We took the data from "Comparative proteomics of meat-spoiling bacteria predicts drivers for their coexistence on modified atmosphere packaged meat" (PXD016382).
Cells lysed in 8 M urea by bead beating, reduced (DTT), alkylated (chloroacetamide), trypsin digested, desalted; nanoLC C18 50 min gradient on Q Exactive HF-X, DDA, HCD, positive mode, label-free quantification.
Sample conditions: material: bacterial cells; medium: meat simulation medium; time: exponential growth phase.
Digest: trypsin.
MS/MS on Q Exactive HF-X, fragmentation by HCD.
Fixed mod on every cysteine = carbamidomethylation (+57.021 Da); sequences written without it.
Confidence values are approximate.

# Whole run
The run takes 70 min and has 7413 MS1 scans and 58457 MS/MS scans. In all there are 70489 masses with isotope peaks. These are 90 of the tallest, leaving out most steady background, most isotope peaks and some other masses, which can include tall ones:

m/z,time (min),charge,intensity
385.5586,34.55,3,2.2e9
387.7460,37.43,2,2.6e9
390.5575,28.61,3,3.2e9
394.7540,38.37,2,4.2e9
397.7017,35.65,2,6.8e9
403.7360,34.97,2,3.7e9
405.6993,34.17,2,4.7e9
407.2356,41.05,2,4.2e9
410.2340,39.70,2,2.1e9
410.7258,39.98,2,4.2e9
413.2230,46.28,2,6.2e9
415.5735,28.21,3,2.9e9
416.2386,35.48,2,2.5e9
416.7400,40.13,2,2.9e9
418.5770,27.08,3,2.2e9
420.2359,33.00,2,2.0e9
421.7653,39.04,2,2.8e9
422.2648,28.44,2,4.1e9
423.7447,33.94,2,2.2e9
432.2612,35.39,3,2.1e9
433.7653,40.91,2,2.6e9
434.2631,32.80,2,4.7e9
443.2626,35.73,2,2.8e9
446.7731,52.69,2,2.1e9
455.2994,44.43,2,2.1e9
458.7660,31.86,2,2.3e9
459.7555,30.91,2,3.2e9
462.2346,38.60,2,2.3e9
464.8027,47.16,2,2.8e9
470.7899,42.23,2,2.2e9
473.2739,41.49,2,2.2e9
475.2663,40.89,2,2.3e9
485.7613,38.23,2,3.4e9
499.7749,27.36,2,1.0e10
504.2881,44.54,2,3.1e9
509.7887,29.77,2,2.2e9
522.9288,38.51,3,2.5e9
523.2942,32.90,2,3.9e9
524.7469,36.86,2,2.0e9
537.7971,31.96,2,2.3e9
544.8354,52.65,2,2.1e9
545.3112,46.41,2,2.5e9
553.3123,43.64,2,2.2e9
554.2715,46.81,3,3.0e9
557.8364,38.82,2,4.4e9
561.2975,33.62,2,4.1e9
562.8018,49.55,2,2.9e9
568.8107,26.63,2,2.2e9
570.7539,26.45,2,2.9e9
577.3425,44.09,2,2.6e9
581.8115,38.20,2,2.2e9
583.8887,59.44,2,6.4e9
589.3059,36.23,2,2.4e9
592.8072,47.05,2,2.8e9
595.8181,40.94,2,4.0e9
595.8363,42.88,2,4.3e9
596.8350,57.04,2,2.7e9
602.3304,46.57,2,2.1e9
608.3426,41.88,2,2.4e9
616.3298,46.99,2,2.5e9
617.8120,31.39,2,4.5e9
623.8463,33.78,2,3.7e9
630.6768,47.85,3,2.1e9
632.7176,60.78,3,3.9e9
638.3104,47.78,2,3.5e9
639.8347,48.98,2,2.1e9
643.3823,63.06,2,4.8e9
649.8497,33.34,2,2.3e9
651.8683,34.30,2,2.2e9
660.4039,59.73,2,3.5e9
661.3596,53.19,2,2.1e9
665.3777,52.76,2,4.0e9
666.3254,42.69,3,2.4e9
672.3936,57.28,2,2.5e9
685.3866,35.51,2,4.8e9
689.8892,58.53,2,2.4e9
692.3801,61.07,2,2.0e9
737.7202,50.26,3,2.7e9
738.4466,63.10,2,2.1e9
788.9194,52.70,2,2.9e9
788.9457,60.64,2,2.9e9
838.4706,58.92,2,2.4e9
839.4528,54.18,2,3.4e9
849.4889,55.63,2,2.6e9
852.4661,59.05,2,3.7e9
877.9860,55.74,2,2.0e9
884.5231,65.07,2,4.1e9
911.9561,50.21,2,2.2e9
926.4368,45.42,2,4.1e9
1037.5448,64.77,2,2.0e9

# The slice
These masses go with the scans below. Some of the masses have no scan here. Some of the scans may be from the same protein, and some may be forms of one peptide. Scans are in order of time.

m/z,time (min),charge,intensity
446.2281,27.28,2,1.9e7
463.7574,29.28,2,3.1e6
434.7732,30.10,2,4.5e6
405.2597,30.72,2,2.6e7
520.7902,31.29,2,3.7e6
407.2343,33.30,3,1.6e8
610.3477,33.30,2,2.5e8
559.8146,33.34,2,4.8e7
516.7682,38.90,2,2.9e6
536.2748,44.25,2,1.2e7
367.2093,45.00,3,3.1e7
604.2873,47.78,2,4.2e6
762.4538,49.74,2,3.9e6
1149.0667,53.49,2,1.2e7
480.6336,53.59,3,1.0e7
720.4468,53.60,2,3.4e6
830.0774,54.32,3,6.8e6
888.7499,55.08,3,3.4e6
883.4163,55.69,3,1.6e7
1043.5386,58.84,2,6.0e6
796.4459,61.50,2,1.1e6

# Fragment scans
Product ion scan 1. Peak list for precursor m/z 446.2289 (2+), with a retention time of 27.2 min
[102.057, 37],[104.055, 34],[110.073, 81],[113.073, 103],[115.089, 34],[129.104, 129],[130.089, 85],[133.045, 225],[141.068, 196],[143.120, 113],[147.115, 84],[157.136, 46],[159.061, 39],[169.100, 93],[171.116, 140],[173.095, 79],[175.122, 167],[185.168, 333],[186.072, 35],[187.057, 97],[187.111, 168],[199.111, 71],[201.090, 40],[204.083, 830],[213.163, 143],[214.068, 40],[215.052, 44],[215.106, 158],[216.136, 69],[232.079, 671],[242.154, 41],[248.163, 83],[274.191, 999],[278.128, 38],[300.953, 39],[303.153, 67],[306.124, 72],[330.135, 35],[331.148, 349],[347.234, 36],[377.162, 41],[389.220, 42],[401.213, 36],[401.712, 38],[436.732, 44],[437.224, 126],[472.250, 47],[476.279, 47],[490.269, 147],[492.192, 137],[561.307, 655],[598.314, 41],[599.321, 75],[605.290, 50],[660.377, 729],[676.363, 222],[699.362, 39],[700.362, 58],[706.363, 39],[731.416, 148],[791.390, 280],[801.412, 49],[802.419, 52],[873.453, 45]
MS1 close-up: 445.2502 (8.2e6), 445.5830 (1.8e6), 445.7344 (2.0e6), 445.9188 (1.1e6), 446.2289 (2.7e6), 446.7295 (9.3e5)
Possible identities:
- CAVATDVR 99%
Protein: GNAT family N-acetyltransferase (BTBSAS_10190, A0A1D2K000)
Peak annotations: y1 +R = 175.122, y2 +V = 274.191, y3 +D = 389.220, y4 +T = 490.269, y5 +A = 561.307, y6 +V = 660.377, y7 +A = 731.416, b2 +CA = 232.079, b3 +V = 331.148, b2-H2O = 214.068, a1 = 133.045, a2 = 204.083, a3 = 303.153, parent-H2O++ = 437.224, int. AV-CO = 143.120, int. AV = 171.116, int. AT = 173.095, int. AVA = 242.154
Probable second peptide in the scan: VDAEEVTK (2+, m/z 445.74): y1 = 147.115, b2 = 215.106, y2 = 248.163, y3 = 347.234, y4 = 476.279, y6 = 676.363, y7 = 791.390

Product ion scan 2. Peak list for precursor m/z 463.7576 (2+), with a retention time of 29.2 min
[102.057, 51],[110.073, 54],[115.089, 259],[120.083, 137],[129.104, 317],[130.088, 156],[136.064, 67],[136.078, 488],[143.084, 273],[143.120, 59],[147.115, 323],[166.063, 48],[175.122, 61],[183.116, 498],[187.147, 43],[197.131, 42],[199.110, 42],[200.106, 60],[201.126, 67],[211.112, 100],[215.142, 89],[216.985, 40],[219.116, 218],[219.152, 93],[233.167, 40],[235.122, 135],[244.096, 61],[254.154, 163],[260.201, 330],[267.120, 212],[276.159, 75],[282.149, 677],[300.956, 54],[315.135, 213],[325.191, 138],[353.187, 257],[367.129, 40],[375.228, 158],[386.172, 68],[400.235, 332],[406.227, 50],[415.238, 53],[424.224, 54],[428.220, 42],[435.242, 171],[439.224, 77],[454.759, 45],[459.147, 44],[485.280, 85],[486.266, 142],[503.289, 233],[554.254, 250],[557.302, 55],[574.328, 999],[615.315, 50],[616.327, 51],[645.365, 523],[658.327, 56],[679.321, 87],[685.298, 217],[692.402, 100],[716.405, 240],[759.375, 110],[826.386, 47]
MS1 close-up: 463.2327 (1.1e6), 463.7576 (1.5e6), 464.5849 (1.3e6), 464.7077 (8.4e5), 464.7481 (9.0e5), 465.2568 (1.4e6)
Possible identities:
- [-18.0106]-EVAAAQDIK 75%
Protein: Dihydrolipoamide acetyltransferase component of pyruvate dehydrogenase complex (pdhC, A0A2X0S2Z0), if the peptide is right
Peak annotations: y1 +K = 147.115, y2 +I = 260.201, y3 +D = 375.228, y4 +Q = 503.289, y5 +A = 574.328, y6 +A = 645.365, y7 +A = 716.405, b2 +[-18.0106]-EV = 211.112, b3 +A = 282.149, b4 +A = 353.187, b5 +A = 424.224, y1-H2O = 129.104, y1-NH3 = 130.088, y4-H2O = 485.280, y4-NH3 = 486.266, y5-NH3 = 557.302, a2 = 183.116, a3 = 254.154, a4 = 325.191, int. AA-CO = 115.089, int. AA = 143.084, int. AQ = 200.106, int. QD = 244.096, int. AQD = 315.135, int. AAQD = 386.172, int. AQDI = 428.220, immonium E = 102.057

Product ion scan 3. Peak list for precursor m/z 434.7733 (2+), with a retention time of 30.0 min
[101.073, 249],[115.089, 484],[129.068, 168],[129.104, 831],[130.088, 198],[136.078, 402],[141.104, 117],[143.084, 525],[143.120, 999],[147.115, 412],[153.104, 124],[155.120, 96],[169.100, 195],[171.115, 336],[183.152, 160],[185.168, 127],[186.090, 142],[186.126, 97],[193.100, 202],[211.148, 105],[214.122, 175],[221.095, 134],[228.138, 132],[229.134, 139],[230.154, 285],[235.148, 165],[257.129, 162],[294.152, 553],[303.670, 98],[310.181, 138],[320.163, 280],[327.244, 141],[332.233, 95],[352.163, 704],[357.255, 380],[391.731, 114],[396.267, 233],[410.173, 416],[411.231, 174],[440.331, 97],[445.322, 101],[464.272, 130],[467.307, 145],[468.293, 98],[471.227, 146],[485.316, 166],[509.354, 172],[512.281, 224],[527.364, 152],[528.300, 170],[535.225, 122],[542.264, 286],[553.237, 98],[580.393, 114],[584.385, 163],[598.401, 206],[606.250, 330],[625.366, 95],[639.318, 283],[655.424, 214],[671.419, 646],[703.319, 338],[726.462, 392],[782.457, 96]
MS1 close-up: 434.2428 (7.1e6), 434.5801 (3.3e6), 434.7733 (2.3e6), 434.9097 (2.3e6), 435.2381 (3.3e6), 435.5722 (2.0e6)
Possible identities:
- AAAAVQPIK 99%
Protein: NlpC/P60 domain-containing protein (CNY62_07085, A0A291BYC1)
Peak annotations: y1 +K = 147.115, y3 +PI = 357.255, y4 +Q = 485.316, y5 +V = 584.385, y6 +A = 655.424, y7 +A = 726.462, b2 +AA = 143.084, b3 +A = 214.122, y1-H2O = 129.104, y1-NH3 = 130.088, y4-H2O = 467.307, y4-NH3 = 468.293, a2 = 115.089, a3 = 186.126, immonium Q = 101.073

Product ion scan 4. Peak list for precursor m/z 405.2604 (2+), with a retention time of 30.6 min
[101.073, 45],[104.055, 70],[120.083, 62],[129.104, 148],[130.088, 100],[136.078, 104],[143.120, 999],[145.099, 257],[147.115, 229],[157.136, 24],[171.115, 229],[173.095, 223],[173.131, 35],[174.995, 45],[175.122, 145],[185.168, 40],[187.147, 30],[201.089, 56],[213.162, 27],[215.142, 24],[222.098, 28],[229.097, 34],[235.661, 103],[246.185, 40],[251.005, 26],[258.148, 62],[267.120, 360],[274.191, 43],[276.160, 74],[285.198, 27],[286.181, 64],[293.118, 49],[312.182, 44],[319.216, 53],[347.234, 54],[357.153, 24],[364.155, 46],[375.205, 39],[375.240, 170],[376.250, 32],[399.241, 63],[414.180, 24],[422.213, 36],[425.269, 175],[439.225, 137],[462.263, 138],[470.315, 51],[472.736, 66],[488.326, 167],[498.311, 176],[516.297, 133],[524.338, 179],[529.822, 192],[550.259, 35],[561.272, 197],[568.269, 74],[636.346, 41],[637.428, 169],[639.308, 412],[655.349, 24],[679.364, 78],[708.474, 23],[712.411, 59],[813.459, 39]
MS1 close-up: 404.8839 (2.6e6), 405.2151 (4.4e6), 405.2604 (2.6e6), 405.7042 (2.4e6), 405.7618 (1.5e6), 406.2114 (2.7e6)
Possible identities:
- TALVIHR 99%
Protein: GNAT family N-acetyltransferase (BTBSAS_10190, A0A1D2K000)
Peak annotations: y1 +R = 175.122, y2 +H = 312.182, y3 +I = 425.269, y4 +V = 524.338, y5 +L = 637.428, y5++ = 319.216, b2 +TA = 173.095, b3 +L = 286.181, a2 = 145.099

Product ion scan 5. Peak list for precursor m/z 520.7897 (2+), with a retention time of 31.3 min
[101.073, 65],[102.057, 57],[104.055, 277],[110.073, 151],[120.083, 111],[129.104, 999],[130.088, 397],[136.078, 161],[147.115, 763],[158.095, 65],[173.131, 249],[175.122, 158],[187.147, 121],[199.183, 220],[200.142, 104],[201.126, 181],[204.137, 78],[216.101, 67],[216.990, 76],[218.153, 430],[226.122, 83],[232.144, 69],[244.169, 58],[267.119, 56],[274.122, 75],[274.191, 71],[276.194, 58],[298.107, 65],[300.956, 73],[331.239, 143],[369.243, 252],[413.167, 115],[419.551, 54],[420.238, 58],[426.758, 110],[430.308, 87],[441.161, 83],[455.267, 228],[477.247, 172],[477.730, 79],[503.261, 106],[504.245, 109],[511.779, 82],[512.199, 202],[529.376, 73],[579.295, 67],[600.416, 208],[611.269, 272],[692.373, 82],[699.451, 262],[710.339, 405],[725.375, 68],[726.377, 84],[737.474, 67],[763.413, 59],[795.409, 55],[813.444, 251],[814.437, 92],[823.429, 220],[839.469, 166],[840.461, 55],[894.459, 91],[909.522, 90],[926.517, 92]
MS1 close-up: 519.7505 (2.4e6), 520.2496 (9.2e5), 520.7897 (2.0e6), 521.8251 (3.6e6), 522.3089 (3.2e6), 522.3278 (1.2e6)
Possible identities:
- MGDHAVVLAK 99%
Protein: Phosphate-specific transport system accessory protein PhoU (phoU, A0A1D2LIX4)
Peak annotations: y1 +K = 147.115, y2 +A = 218.153, y3 +L = 331.239, y4 +V = 430.308, y5 +V = 529.376, y6 +A = 600.416, y7 +H = 737.474, y7++ = 369.243, y8++ +D = 426.758, y9 +G = 909.522, y9++ = 455.267, b4 = 441.161, b5 +A = 512.199, b6 +V = 611.269, b7 +V = 710.339, b8 +L = 823.429, b9 +A = 894.459, y1-H2O = 129.104, y1-NH3 = 130.088, y2-H2O = 200.142, y2-NH3 = 201.126, a4 = 413.167, parent-H2O++ = 511.779, immonium M = 104.055, immonium H = 110.073

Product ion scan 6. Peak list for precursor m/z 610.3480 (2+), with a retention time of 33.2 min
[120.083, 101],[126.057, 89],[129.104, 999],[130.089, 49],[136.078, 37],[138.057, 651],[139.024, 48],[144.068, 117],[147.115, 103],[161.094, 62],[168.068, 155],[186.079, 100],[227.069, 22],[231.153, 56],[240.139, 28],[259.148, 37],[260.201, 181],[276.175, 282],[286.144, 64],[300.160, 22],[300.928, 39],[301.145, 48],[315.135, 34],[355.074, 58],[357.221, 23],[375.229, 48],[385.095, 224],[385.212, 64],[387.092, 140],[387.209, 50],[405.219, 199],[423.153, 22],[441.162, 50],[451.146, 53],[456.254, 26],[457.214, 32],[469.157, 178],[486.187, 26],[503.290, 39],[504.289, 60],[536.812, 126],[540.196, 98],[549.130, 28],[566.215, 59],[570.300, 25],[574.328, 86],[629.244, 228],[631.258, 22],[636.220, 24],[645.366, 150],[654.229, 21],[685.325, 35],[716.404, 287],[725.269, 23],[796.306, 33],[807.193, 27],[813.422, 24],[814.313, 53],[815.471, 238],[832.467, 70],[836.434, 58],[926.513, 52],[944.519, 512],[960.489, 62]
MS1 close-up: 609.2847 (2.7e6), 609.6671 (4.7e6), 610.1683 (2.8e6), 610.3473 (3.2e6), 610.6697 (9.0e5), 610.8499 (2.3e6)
Possible identities:
- FKEVAAAQDIK 99%
Protein: Dihydrolipoamide acetyltransferase component of pyruvate dehydrogenase complex (pdhC, A0A2X0S2Z0)
Peak annotations: y1 +K = 147.115, y2 +I = 260.201, y3 +D = 375.229, y4 +Q = 503.290, y5 +A = 574.328, y6 +A = 645.366, y7 +A = 716.404, y8 +V = 815.471, y9 +E = 944.519, y10++ +K = 536.812, b2 +FK = 276.175, b3 +E = 405.219, b4 +V = 504.289, b9 = 960.489, y1-H2O = 129.104, y1-NH3 = 130.089, y3-H2O = 357.221, y9-H2O = 926.513, b2-NH3 = 259.148, b3-H2O = 387.209, int. EVA = 300.160, int. AQD = 315.135, immonium F = 120.083

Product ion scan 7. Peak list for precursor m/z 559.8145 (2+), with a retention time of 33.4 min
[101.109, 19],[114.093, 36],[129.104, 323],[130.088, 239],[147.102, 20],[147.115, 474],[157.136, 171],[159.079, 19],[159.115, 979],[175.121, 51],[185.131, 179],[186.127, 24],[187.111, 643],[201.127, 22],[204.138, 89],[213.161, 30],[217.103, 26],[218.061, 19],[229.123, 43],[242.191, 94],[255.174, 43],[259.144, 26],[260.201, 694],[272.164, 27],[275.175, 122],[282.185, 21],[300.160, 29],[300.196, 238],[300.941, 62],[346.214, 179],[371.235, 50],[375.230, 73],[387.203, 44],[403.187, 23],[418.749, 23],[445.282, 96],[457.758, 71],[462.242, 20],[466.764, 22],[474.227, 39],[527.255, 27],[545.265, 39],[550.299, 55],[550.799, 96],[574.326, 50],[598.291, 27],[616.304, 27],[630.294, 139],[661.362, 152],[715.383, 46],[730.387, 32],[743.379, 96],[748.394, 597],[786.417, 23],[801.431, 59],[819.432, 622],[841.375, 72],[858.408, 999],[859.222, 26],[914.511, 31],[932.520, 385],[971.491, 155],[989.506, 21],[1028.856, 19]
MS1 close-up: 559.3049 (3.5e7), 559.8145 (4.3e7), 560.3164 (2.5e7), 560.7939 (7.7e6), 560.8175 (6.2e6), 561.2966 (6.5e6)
Possible identities:
- SVIASSEVAAGK 99%
Protein: NlpC/P60 domain-containing protein (CNY62_07085, A0A291BYC1)
Peak annotations: y1 +K = 147.115, y2 +G = 204.138, y3 +A = 275.175, y4 +A = 346.214, y5 +V = 445.282, y6 +E = 574.326, y7 +S = 661.362, y8 +S = 748.394, y9 +A = 819.432, y10 +I = 932.520, y10++ = 466.764, b2 +SV = 187.111, b3 +I = 300.196, b4 +A = 371.235, y1-H2O = 129.104, y1-NH3 = 130.088, y2-H2O = 186.127, y8-H2O = 730.387, y10-H2O = 914.511, y10-H2O++ = 457.758, b3-H2O = 282.185, a2 = 159.115, int. IA-CO = 157.136, int. AS = 159.079, int. IA = 185.131, int. EV-CO = 201.127, int. VI = 213.161, int. EV = 229.123, int. IAS = 272.164, int. EVA = 300.160, int. SSEV = 403.187, immonium K = 101.109

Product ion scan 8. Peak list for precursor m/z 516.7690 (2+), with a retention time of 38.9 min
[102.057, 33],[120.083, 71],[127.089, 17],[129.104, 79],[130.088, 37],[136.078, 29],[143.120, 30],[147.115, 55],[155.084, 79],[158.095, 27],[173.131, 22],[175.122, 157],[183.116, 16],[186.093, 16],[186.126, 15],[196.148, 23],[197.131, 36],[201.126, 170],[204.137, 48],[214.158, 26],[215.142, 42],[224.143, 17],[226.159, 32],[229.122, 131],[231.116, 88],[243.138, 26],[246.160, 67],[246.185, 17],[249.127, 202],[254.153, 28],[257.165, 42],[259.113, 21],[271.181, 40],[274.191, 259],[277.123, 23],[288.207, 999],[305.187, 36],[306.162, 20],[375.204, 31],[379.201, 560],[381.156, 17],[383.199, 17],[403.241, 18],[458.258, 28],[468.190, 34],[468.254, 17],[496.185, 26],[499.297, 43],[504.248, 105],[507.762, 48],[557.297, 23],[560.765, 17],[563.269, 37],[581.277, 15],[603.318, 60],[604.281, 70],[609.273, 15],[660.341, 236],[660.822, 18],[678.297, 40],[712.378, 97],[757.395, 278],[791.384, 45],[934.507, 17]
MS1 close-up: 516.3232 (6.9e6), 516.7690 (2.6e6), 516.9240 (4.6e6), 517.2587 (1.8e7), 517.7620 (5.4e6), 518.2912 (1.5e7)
Possible identities:
- QLLDQEMR 90%
Protein: Phosphate-specific transport system accessory protein PhoU (phoU, A0A1D2LIX4)
Peak annotations: y1 +R = 175.122, y2 +M = 306.162, y4 +QE = 563.269, y5 +D = 678.297, y6 +L = 791.384, y1-NH3 = 158.095, b2-H2O = 224.143, a2 = 214.158, parent-H2O++ = 507.762, immonium E = 102.057

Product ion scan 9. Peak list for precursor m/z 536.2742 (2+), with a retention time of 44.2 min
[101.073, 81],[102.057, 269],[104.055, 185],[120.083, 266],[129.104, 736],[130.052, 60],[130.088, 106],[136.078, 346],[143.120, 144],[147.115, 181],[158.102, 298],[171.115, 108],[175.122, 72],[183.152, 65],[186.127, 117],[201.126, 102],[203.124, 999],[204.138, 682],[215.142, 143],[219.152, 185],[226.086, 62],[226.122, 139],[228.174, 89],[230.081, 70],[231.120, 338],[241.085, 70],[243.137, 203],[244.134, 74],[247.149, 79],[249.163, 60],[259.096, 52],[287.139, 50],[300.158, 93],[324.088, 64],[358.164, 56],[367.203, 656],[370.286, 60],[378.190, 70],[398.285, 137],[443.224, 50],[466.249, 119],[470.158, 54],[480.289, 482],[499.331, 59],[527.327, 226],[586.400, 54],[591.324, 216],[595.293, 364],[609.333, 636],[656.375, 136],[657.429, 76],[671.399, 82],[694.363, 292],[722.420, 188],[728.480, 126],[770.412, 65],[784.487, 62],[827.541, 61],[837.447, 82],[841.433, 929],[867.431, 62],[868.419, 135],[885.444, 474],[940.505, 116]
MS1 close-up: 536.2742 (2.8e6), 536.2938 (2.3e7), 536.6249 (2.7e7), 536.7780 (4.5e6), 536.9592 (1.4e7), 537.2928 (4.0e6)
Possible identities:
- MVFVEQYR 99%
Protein: NUDIX hydrolase (CNY62_09705, A0A1D2LV74)
Peak annotations: y1 +R = 175.122, y3 +QY = 466.249, y4 +E = 595.293, y5 +V = 694.363, y6 +F = 841.433, y7 +V = 940.505, b2 +MV = 231.120, b3 +F = 378.190, a2 = 203.124, immonium Q = 101.073, immonium E = 102.057, immonium M = 104.055, immonium F = 120.083, immonium Y = 136.078

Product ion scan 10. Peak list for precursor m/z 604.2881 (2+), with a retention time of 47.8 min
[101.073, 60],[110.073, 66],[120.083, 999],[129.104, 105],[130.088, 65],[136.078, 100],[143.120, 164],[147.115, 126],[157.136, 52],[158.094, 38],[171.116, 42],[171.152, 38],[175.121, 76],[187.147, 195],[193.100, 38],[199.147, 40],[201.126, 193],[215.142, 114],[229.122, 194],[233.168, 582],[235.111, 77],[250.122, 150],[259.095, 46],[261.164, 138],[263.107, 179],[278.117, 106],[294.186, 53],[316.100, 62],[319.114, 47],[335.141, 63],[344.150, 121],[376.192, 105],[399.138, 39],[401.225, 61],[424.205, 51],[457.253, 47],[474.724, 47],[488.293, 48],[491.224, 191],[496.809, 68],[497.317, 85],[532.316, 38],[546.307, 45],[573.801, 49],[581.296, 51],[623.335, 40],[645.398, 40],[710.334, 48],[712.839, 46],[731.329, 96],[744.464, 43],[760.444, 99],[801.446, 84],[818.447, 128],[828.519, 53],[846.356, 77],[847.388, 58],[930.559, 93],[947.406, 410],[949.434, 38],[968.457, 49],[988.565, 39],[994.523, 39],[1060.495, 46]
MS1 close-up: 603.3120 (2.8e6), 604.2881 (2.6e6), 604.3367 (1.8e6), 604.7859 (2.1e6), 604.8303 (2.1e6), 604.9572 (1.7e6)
Possible identities:
- FLTDNCYFK 99%
Protein: GIY-YIG domain-containing protein (BTBSAS_170011, A0A1D2KEK8)
Peak annotations: y1 +K = 147.115, y2 +F = 294.186, y3 +Y = 457.253, y5 +NC = 731.329, y6 +D = 846.356, y7 +T = 947.406, y8 +L = 1060.495, b2 +FL = 261.164, y1-H2O = 129.104, y1-NH3 = 130.088, a2 = 233.168, int. LT-CO = 187.147, int. LT = 215.142, immonium F = 120.083, immonium Y = 136.078

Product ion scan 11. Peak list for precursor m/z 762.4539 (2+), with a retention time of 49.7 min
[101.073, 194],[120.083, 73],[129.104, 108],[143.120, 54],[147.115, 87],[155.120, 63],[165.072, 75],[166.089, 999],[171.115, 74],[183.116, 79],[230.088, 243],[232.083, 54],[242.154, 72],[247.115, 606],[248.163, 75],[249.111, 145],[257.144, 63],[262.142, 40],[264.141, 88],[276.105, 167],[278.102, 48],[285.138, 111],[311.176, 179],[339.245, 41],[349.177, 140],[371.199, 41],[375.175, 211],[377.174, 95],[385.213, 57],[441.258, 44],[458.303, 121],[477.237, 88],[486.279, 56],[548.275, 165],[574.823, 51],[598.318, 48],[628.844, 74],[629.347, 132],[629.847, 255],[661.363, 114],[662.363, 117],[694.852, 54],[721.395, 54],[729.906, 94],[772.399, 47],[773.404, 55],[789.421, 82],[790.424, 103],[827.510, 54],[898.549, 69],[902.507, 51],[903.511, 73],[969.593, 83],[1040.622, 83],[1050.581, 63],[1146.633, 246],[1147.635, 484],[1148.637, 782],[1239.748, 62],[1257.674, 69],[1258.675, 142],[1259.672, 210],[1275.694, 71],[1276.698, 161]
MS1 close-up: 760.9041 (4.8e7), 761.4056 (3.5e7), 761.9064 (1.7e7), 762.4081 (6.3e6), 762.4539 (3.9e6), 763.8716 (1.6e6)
Possible identities:
- VAAELAAAAAVQPIKT 90%
Protein: NlpC/P60 domain-containing protein (CNY62_07085, A0A291BYC1)
Peak annotations: y2 +KT = 248.163, y4 +PI = 458.303, y8 = 827.510, y9 +A = 898.549, y10 +A = 969.593, y11 +A = 1040.622, b2 +VA = 171.115, b3 +A = 242.154, b4 +E = 371.199, b13-NH3 = 1146.633, a2 = 143.120, immonium Q = 101.073

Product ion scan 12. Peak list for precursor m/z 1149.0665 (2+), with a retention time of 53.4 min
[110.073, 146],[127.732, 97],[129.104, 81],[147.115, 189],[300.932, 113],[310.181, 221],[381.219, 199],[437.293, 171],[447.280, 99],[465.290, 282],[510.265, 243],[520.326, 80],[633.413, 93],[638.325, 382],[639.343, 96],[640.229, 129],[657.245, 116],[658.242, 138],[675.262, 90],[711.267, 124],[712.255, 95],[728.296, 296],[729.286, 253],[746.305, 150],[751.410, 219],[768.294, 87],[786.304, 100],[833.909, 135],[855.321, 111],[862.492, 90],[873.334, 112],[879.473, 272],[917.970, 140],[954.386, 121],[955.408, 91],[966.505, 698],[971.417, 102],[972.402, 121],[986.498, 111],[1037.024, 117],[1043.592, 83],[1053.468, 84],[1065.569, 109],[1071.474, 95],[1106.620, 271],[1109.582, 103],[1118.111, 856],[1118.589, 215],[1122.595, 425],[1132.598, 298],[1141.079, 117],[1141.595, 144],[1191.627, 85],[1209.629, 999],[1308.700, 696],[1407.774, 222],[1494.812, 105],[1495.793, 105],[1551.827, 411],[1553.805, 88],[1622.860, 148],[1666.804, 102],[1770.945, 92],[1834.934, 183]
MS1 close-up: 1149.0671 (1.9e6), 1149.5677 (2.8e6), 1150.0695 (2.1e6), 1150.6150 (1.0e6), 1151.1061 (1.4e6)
Possible identities:
- ETTDNNAGSVVSGVSGAIQEAYK 99%
Protein: NlpC/P60 domain-containing protein (CNY62_07085, A0A291BYC1)
Peak annotations: y1 +K = 147.115, y2 +Y = 310.181, y3 +A = 381.219, y4 +E = 510.265, y5 +Q = 638.325, y6 +I = 751.410, y8 +GA = 879.473, y9 +S = 966.505, y10 +V = 1065.569, y11 +G = 1122.595, y12 +S = 1209.629, y13 +V = 1308.700, y14 +V = 1407.774, y15 +S = 1494.812, y16 +G = 1551.827, y17 +A = 1622.860, b7 = 746.305, y1-H2O = 129.104, y12-H2O = 1191.627, b6-NH3 = 658.242, b7-H2O = 728.296, b7-NH3 = 729.286, b8-NH3 = 786.304, b9-NH3 = 873.334, b10-H2O = 971.417, b10-NH3 = 972.402, b11-NH3 = 1071.474

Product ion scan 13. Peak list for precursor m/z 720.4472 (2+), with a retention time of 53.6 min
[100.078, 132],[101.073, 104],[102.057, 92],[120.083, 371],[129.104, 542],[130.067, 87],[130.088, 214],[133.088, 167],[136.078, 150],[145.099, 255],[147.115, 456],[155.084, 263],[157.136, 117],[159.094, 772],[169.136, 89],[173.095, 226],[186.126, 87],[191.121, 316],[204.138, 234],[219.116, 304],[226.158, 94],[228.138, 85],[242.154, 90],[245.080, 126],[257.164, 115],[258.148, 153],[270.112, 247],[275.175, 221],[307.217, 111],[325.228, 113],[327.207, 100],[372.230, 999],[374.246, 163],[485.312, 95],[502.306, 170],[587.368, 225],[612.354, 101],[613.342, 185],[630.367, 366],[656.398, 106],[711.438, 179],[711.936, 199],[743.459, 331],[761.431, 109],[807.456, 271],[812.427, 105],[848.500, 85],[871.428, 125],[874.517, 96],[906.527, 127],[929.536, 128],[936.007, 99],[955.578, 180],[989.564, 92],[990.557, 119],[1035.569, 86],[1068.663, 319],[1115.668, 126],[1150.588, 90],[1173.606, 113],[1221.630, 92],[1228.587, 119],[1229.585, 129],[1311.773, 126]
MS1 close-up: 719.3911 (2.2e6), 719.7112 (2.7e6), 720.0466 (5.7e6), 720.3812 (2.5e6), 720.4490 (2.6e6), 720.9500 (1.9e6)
Possible identities:
- KPVGAILFEIPAGK 99%
Protein: NUDIX hydrolase (CNY62_09705, A0A1D2LV74)
Peak annotations: y1 +K = 147.115, y2 +G = 204.138, y3 +A = 275.175, y4 +P = 372.230, y5 +I = 485.312, y7 +FE = 761.431, y8 +L = 874.517, y11 +GAI = 1115.668, y13++ +PV = 656.398, b2 +KP = 226.158, b3 +V = 325.228, b9 = 955.578, b10 +I = 1068.663, y1-H2O = 129.104, y1-NH3 = 130.088, y2-H2O = 186.126, y3-H2O = 257.164, y3-NH3 = 258.148, b3-H2O = 307.217, parent-H2O++ = 711.438, parent-NH3++ = 711.936, int. VGA = 228.138, int. GAI = 242.154, immonium E = 102.057, immonium F = 120.083

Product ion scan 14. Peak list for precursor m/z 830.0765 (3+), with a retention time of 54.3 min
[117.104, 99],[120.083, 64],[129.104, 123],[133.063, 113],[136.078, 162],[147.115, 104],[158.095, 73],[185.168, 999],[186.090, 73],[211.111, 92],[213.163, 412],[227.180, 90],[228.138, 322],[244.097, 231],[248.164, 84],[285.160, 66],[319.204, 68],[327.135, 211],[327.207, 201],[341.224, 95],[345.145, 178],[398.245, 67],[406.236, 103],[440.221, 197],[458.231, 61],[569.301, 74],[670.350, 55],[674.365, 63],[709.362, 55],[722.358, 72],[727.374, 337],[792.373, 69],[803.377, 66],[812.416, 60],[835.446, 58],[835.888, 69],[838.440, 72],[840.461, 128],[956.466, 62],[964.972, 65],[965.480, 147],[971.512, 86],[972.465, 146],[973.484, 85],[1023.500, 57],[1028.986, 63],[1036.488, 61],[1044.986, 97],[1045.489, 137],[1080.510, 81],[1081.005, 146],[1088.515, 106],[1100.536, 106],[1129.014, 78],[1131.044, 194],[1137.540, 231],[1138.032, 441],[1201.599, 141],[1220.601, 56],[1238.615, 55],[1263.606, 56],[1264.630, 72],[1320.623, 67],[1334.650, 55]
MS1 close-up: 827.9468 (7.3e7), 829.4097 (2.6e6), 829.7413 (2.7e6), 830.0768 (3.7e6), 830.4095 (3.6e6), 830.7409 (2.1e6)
Possible identities:
- VQGFICISPEKESEYTMGAWR 90%
Protein: GNAT family N-acetyltransferase (BTBSAS_10190, A0A1D2K000)
Peak annotations: y13++ = 792.373, y14++ +S = 835.888, y19++ = 1131.044, b2 +VQ = 228.138, b3 +G = 285.160, b18++ = 1028.986, y1-NH3 = 158.095, b2-NH3 = 211.111, immonium F = 120.083, immonium Y = 136.078

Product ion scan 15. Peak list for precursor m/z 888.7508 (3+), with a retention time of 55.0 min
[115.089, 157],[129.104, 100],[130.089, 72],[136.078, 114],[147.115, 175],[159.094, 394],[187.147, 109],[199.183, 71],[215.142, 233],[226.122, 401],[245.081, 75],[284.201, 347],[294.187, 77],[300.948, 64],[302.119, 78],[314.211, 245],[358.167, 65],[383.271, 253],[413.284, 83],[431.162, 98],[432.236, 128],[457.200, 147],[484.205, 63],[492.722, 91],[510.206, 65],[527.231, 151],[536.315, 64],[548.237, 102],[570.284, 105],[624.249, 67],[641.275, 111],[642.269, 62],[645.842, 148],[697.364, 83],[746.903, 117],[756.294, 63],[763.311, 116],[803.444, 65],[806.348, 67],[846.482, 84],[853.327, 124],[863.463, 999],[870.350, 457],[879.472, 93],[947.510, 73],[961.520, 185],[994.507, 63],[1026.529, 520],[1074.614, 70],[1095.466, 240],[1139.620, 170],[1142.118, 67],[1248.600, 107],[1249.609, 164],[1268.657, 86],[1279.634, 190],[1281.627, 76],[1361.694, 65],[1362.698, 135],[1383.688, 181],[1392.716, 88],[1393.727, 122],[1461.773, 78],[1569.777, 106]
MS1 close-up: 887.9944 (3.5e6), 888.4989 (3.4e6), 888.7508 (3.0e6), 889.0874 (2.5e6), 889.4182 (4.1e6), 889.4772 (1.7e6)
Possible identities:
- VM[+15.9949]HEENNPQWDELYPTEEIFK 99%
Protein: GNAT family N-acetyltransferase (BTBSAS_10190, A0A1D2K000)
Peak annotations: y1 +K = 147.115, y2 +F = 294.187, y4 +EI = 536.315, y7 +PTE = 863.463, y7++ = 432.236, y8 +Y = 1026.529, y9 +L = 1139.620, y10 +E = 1268.657, y11 +D = 1383.688, y12 +W = 1569.777, b5 = 642.269, b7 +NN = 870.350, b8++ +P = 484.205, b9 +Q = 1095.466, b9++ = 548.237, b10++ +W = 641.275, b12++ +DE = 763.311, y1-H2O = 129.104, y1-NH3 = 130.089, b5-H2O = 624.249, b7-NH3 = 853.327, int. PQ = 226.122, int. DE = 245.081, int. WD = 302.119, int. DEL = 358.167, int. WDE = 431.162, int. PTEE = 457.200, int. PQWD = 527.231, int. PTEEI = 570.284, immonium Y = 136.078, immonium W = 159.094

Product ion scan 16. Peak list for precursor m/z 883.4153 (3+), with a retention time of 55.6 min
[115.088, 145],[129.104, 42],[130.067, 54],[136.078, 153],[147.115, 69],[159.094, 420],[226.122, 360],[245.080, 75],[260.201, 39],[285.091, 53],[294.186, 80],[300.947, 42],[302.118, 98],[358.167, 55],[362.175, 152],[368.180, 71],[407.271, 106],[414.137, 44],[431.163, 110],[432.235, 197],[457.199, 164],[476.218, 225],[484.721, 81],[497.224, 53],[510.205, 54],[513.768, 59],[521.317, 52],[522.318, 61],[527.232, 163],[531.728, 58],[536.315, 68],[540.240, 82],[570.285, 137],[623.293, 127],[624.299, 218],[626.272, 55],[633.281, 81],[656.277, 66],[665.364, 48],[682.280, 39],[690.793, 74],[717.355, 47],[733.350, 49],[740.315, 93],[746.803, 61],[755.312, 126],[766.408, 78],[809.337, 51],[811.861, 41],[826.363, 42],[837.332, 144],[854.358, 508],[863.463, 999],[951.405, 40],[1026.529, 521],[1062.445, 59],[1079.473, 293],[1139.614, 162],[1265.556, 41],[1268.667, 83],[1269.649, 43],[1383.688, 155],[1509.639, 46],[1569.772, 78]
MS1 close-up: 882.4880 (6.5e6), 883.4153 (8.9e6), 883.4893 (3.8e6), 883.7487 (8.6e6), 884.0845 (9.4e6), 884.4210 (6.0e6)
Against scan 15, the neutral mass is about 16.01 Da lighter. Recurring here: scan 15's y4, y7, y7++, y8, y9, y10, y11 and y12. Moved by the same mass, divided by the ion's charge: scan 15's b5 to 626.272, b7 to 854.358, b9 to 1079.473, b9++ to 540.240, b10++ to 633.281.
Possible identities:
- VMHEENNPQWDELYPTEEIFK 99%
Protein: GNAT family N-acetyltransferase (BTBSAS_10190, A0A1D2K000)
Peak annotations: y1 +K = 147.115, y2 +F = 294.186, y3 +I = 407.271, y4 +E = 536.315, y5 +E = 665.364, y6 +T = 766.408, y7 +P = 863.463, y7++ = 432.235, y8 +Y = 1026.529, y8++ = 513.768, y9 +L = 1139.614, y10 +E = 1268.667, y11 +D = 1383.688, y12 +W = 1569.772, b3 +VMH = 368.180, b4 +E = 497.224, b5 +E = 626.272, b6 +N = 740.315, b7 +N = 854.358, b8 +P = 951.405, b9 +Q = 1079.473, b9++ = 540.240, b10 +W = 1265.556, b10++ = 633.281, b11++ +D = 690.793, b12 +E = 1509.639, b12++ = 755.312, b13++ +L = 811.861, y1-H2O = 129.104, b7-NH3 = 837.332, b9-NH3 = 1062.445, b9-NH3++ = 531.728, b11-NH3++ = 682.280, b12-NH3++ = 746.803, a7 = 826.363, int. PQ = 226.122, int. DE = 245.080, int. WD = 302.118, int. DEL = 358.167, int. YPT = 362.175, int. WDE = 431.163, int. PTEE = 457.199, int. HEEN = 510.205, int. PQWD = 527.232, int. PTEEI = 570.285, int. PQWDE = 656.277, int. PTEEIF = 717.355, immonium Y = 136.078, immonium W = 159.094

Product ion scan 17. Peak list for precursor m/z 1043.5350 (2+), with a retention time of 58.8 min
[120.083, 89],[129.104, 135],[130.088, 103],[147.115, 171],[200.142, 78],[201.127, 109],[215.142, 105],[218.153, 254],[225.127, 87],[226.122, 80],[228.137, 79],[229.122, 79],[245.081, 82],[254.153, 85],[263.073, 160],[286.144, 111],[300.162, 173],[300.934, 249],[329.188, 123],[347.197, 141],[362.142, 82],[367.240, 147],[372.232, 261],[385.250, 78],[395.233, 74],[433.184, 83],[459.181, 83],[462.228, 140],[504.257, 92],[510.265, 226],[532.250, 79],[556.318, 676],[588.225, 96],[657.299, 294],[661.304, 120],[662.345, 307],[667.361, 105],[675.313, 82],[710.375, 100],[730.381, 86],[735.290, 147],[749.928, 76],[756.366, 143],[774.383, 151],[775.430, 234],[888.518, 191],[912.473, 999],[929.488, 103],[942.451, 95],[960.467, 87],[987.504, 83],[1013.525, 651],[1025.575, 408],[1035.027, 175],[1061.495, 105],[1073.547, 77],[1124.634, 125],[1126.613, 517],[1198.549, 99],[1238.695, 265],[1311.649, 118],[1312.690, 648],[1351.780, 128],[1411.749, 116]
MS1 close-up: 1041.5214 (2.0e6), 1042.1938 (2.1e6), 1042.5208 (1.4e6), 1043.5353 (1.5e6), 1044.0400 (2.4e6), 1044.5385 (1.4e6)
Possible identities:
- LDDDEFLNVHLLSLDEAK 99%
Protein: NUDIX hydrolase (CNY62_09705, A0A1D2LV74)
Peak annotations: y1 +K = 147.115, y2 +A = 218.153, y3 +E = 347.197, y4 +D = 462.228, y6 +SL = 662.345, y7 +L = 775.430, y8 +L = 888.518, y9 +H = 1025.575, y11 +NV = 1238.695, y12 +L = 1351.780, y13++ +F = 749.928, y16++ +DDE = 929.488, b2 +LD = 229.122, b4 +DD = 459.181, b5 +E = 588.225, b6 +F = 735.290, b9 +LNV = 1061.495, b10 +H = 1198.549, b11 +L = 1311.649, y1-H2O = 129.104, y1-NH3 = 130.088, y2-H2O = 200.142, y3-H2O = 329.188, a2 = 201.127, parent-NH3++ = 1035.027, int. EFLN = 504.257, immonium F = 120.083

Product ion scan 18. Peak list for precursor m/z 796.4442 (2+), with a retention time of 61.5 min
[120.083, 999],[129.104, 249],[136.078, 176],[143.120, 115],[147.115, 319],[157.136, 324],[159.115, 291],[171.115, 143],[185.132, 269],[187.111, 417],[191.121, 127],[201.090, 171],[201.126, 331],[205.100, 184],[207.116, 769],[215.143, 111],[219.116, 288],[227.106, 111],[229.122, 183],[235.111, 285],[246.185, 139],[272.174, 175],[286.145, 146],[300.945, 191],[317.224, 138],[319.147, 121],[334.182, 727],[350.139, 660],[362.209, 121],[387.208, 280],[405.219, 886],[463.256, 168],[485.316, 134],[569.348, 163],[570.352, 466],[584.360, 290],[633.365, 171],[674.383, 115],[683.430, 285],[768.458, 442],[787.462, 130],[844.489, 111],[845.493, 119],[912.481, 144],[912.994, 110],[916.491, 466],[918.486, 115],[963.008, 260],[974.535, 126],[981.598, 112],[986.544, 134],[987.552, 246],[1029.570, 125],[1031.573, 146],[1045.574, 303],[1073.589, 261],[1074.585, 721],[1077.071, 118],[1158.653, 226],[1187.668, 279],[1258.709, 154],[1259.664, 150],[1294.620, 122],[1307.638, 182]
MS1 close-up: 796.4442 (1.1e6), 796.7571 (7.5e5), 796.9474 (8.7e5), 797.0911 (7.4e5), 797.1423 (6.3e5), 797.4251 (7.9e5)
Possible identities:
- SVFAISAEIN[+0.9840]ELAVK 95%
Protein: Dihydrolipoamide acetyltransferase component of pyruvate dehydrogenase complex (pdhC, A0A2X0S2Z0)
Peak annotations: y1 +K = 147.115, y2 +V = 246.185, y3 +A = 317.224, y6 +N[+0.9840]EL = 674.383, y7 +I = 787.462, y9 +AE = 987.552, y10 +S = 1074.585, y11 +I = 1187.668, y12 +A = 1258.709, b2 +SV = 187.111, b3 +F = 334.182, b4 +A = 405.219, y1-H2O = 129.104, b4-H2O = 387.208, a2 = 159.115, immonium F = 120.083

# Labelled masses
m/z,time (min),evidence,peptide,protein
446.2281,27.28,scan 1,CAVATDVR,GNAT family N-acetyltransferase (A0A1D2K000)
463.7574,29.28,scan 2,[-18.0106]-EVAAAQDIK (uncertain),"pdhC, if the peptide is right"
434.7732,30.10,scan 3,AAAAVQPIK,NlpC/P60 domain-containing protein (A0A291BYC1)
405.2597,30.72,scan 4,TALVIHR,GNAT family N-acetyltransferase (A0A1D2K000)
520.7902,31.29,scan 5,MGDHAVVLAK,phoU
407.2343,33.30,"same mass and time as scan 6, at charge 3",FKEVAAAQDIK,pdhC
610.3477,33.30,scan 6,FKEVAAAQDIK,pdhC
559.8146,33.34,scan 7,SVIASSEVAAGK,NlpC/P60 domain-containing protein (A0A291BYC1)
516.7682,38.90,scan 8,QLLDQEMR,phoU
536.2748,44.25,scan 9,MVFVEQYR,NUDIX hydrolase (A0A1D2LV74)
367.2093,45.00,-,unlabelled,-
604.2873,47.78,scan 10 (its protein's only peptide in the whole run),FLTDNCYFK,GIY-YIG domain-containing protein (A0A1D2KEK8) (rests on one peptide)
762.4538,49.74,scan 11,VAAELAAAAAVQPIKT,NlpC/P60 domain-containing protein (A0A291BYC1)
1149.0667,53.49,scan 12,ETTDNNAGSVVSGVSGAIQEAYK,NlpC/P60 domain-containing protein (A0A291BYC1)
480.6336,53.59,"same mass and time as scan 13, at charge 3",KPVGAILFEIPAGK,NUDIX hydrolase (A0A1D2LV74)
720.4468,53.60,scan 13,KPVGAILFEIPAGK,NUDIX hydrolase (A0A1D2LV74)
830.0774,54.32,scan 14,VQGFICISPEKESEYTMGAWR,GNAT family N-acetyltransferase (A0A1D2K000)
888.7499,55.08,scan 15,VM[+15.9949]HEENNPQWDELYPTEEIFK,GNAT family N-acetyltransferase (A0A1D2K000)
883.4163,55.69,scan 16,VMHEENNPQWDELYPTEEIFK,GNAT family N-acetyltransferase (A0A1D2K000)
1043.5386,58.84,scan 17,LDDDEFLNVHLLSLDEAK,NUDIX hydrolase (A0A1D2LV74)
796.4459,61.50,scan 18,SVFAISAEIN[+0.9840]ELAVK,pdhC

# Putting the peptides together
- Scans 1, 4, 14, 15 and 16: 4 peptides of GNAT family N-acetyltransferase (BTBSAS_10190, A0A1D2K000). These scans cover residues 23-43, 60-80 and 84-98 of its 164 residues.
- Scans 3, 7, 11 and 12: 4 peptides of NlpC/P60 domain-containing protein (CNY62_07085, A0A291BYC1). These scans cover residues 179-190, 218-233 and 282-304 of its 409 residues.
- Scans 5 and 8: 2 peptides of Phosphate-specific transport system accessory protein PhoU (phoU, A0A1D2LIX4). These scans cover residues 5-12 and 95-104 of its 221 residues.
- Scans 6 and 18: 2 peptides of Dihydrolipoamide acetyltransferase component of pyruvate dehydrogenase complex (pdhC, A0A2X0S2Z0). These scans cover residues 253-263 and 325-339 of its 439 residues. Scan 2 may belong here too.
- Scans 9, 13 and 17: 3 peptides of NUDIX hydrolase (CNY62_09705, A0A1D2LV74). These scans cover residues 57-78 and 139-156 of its 183 residues.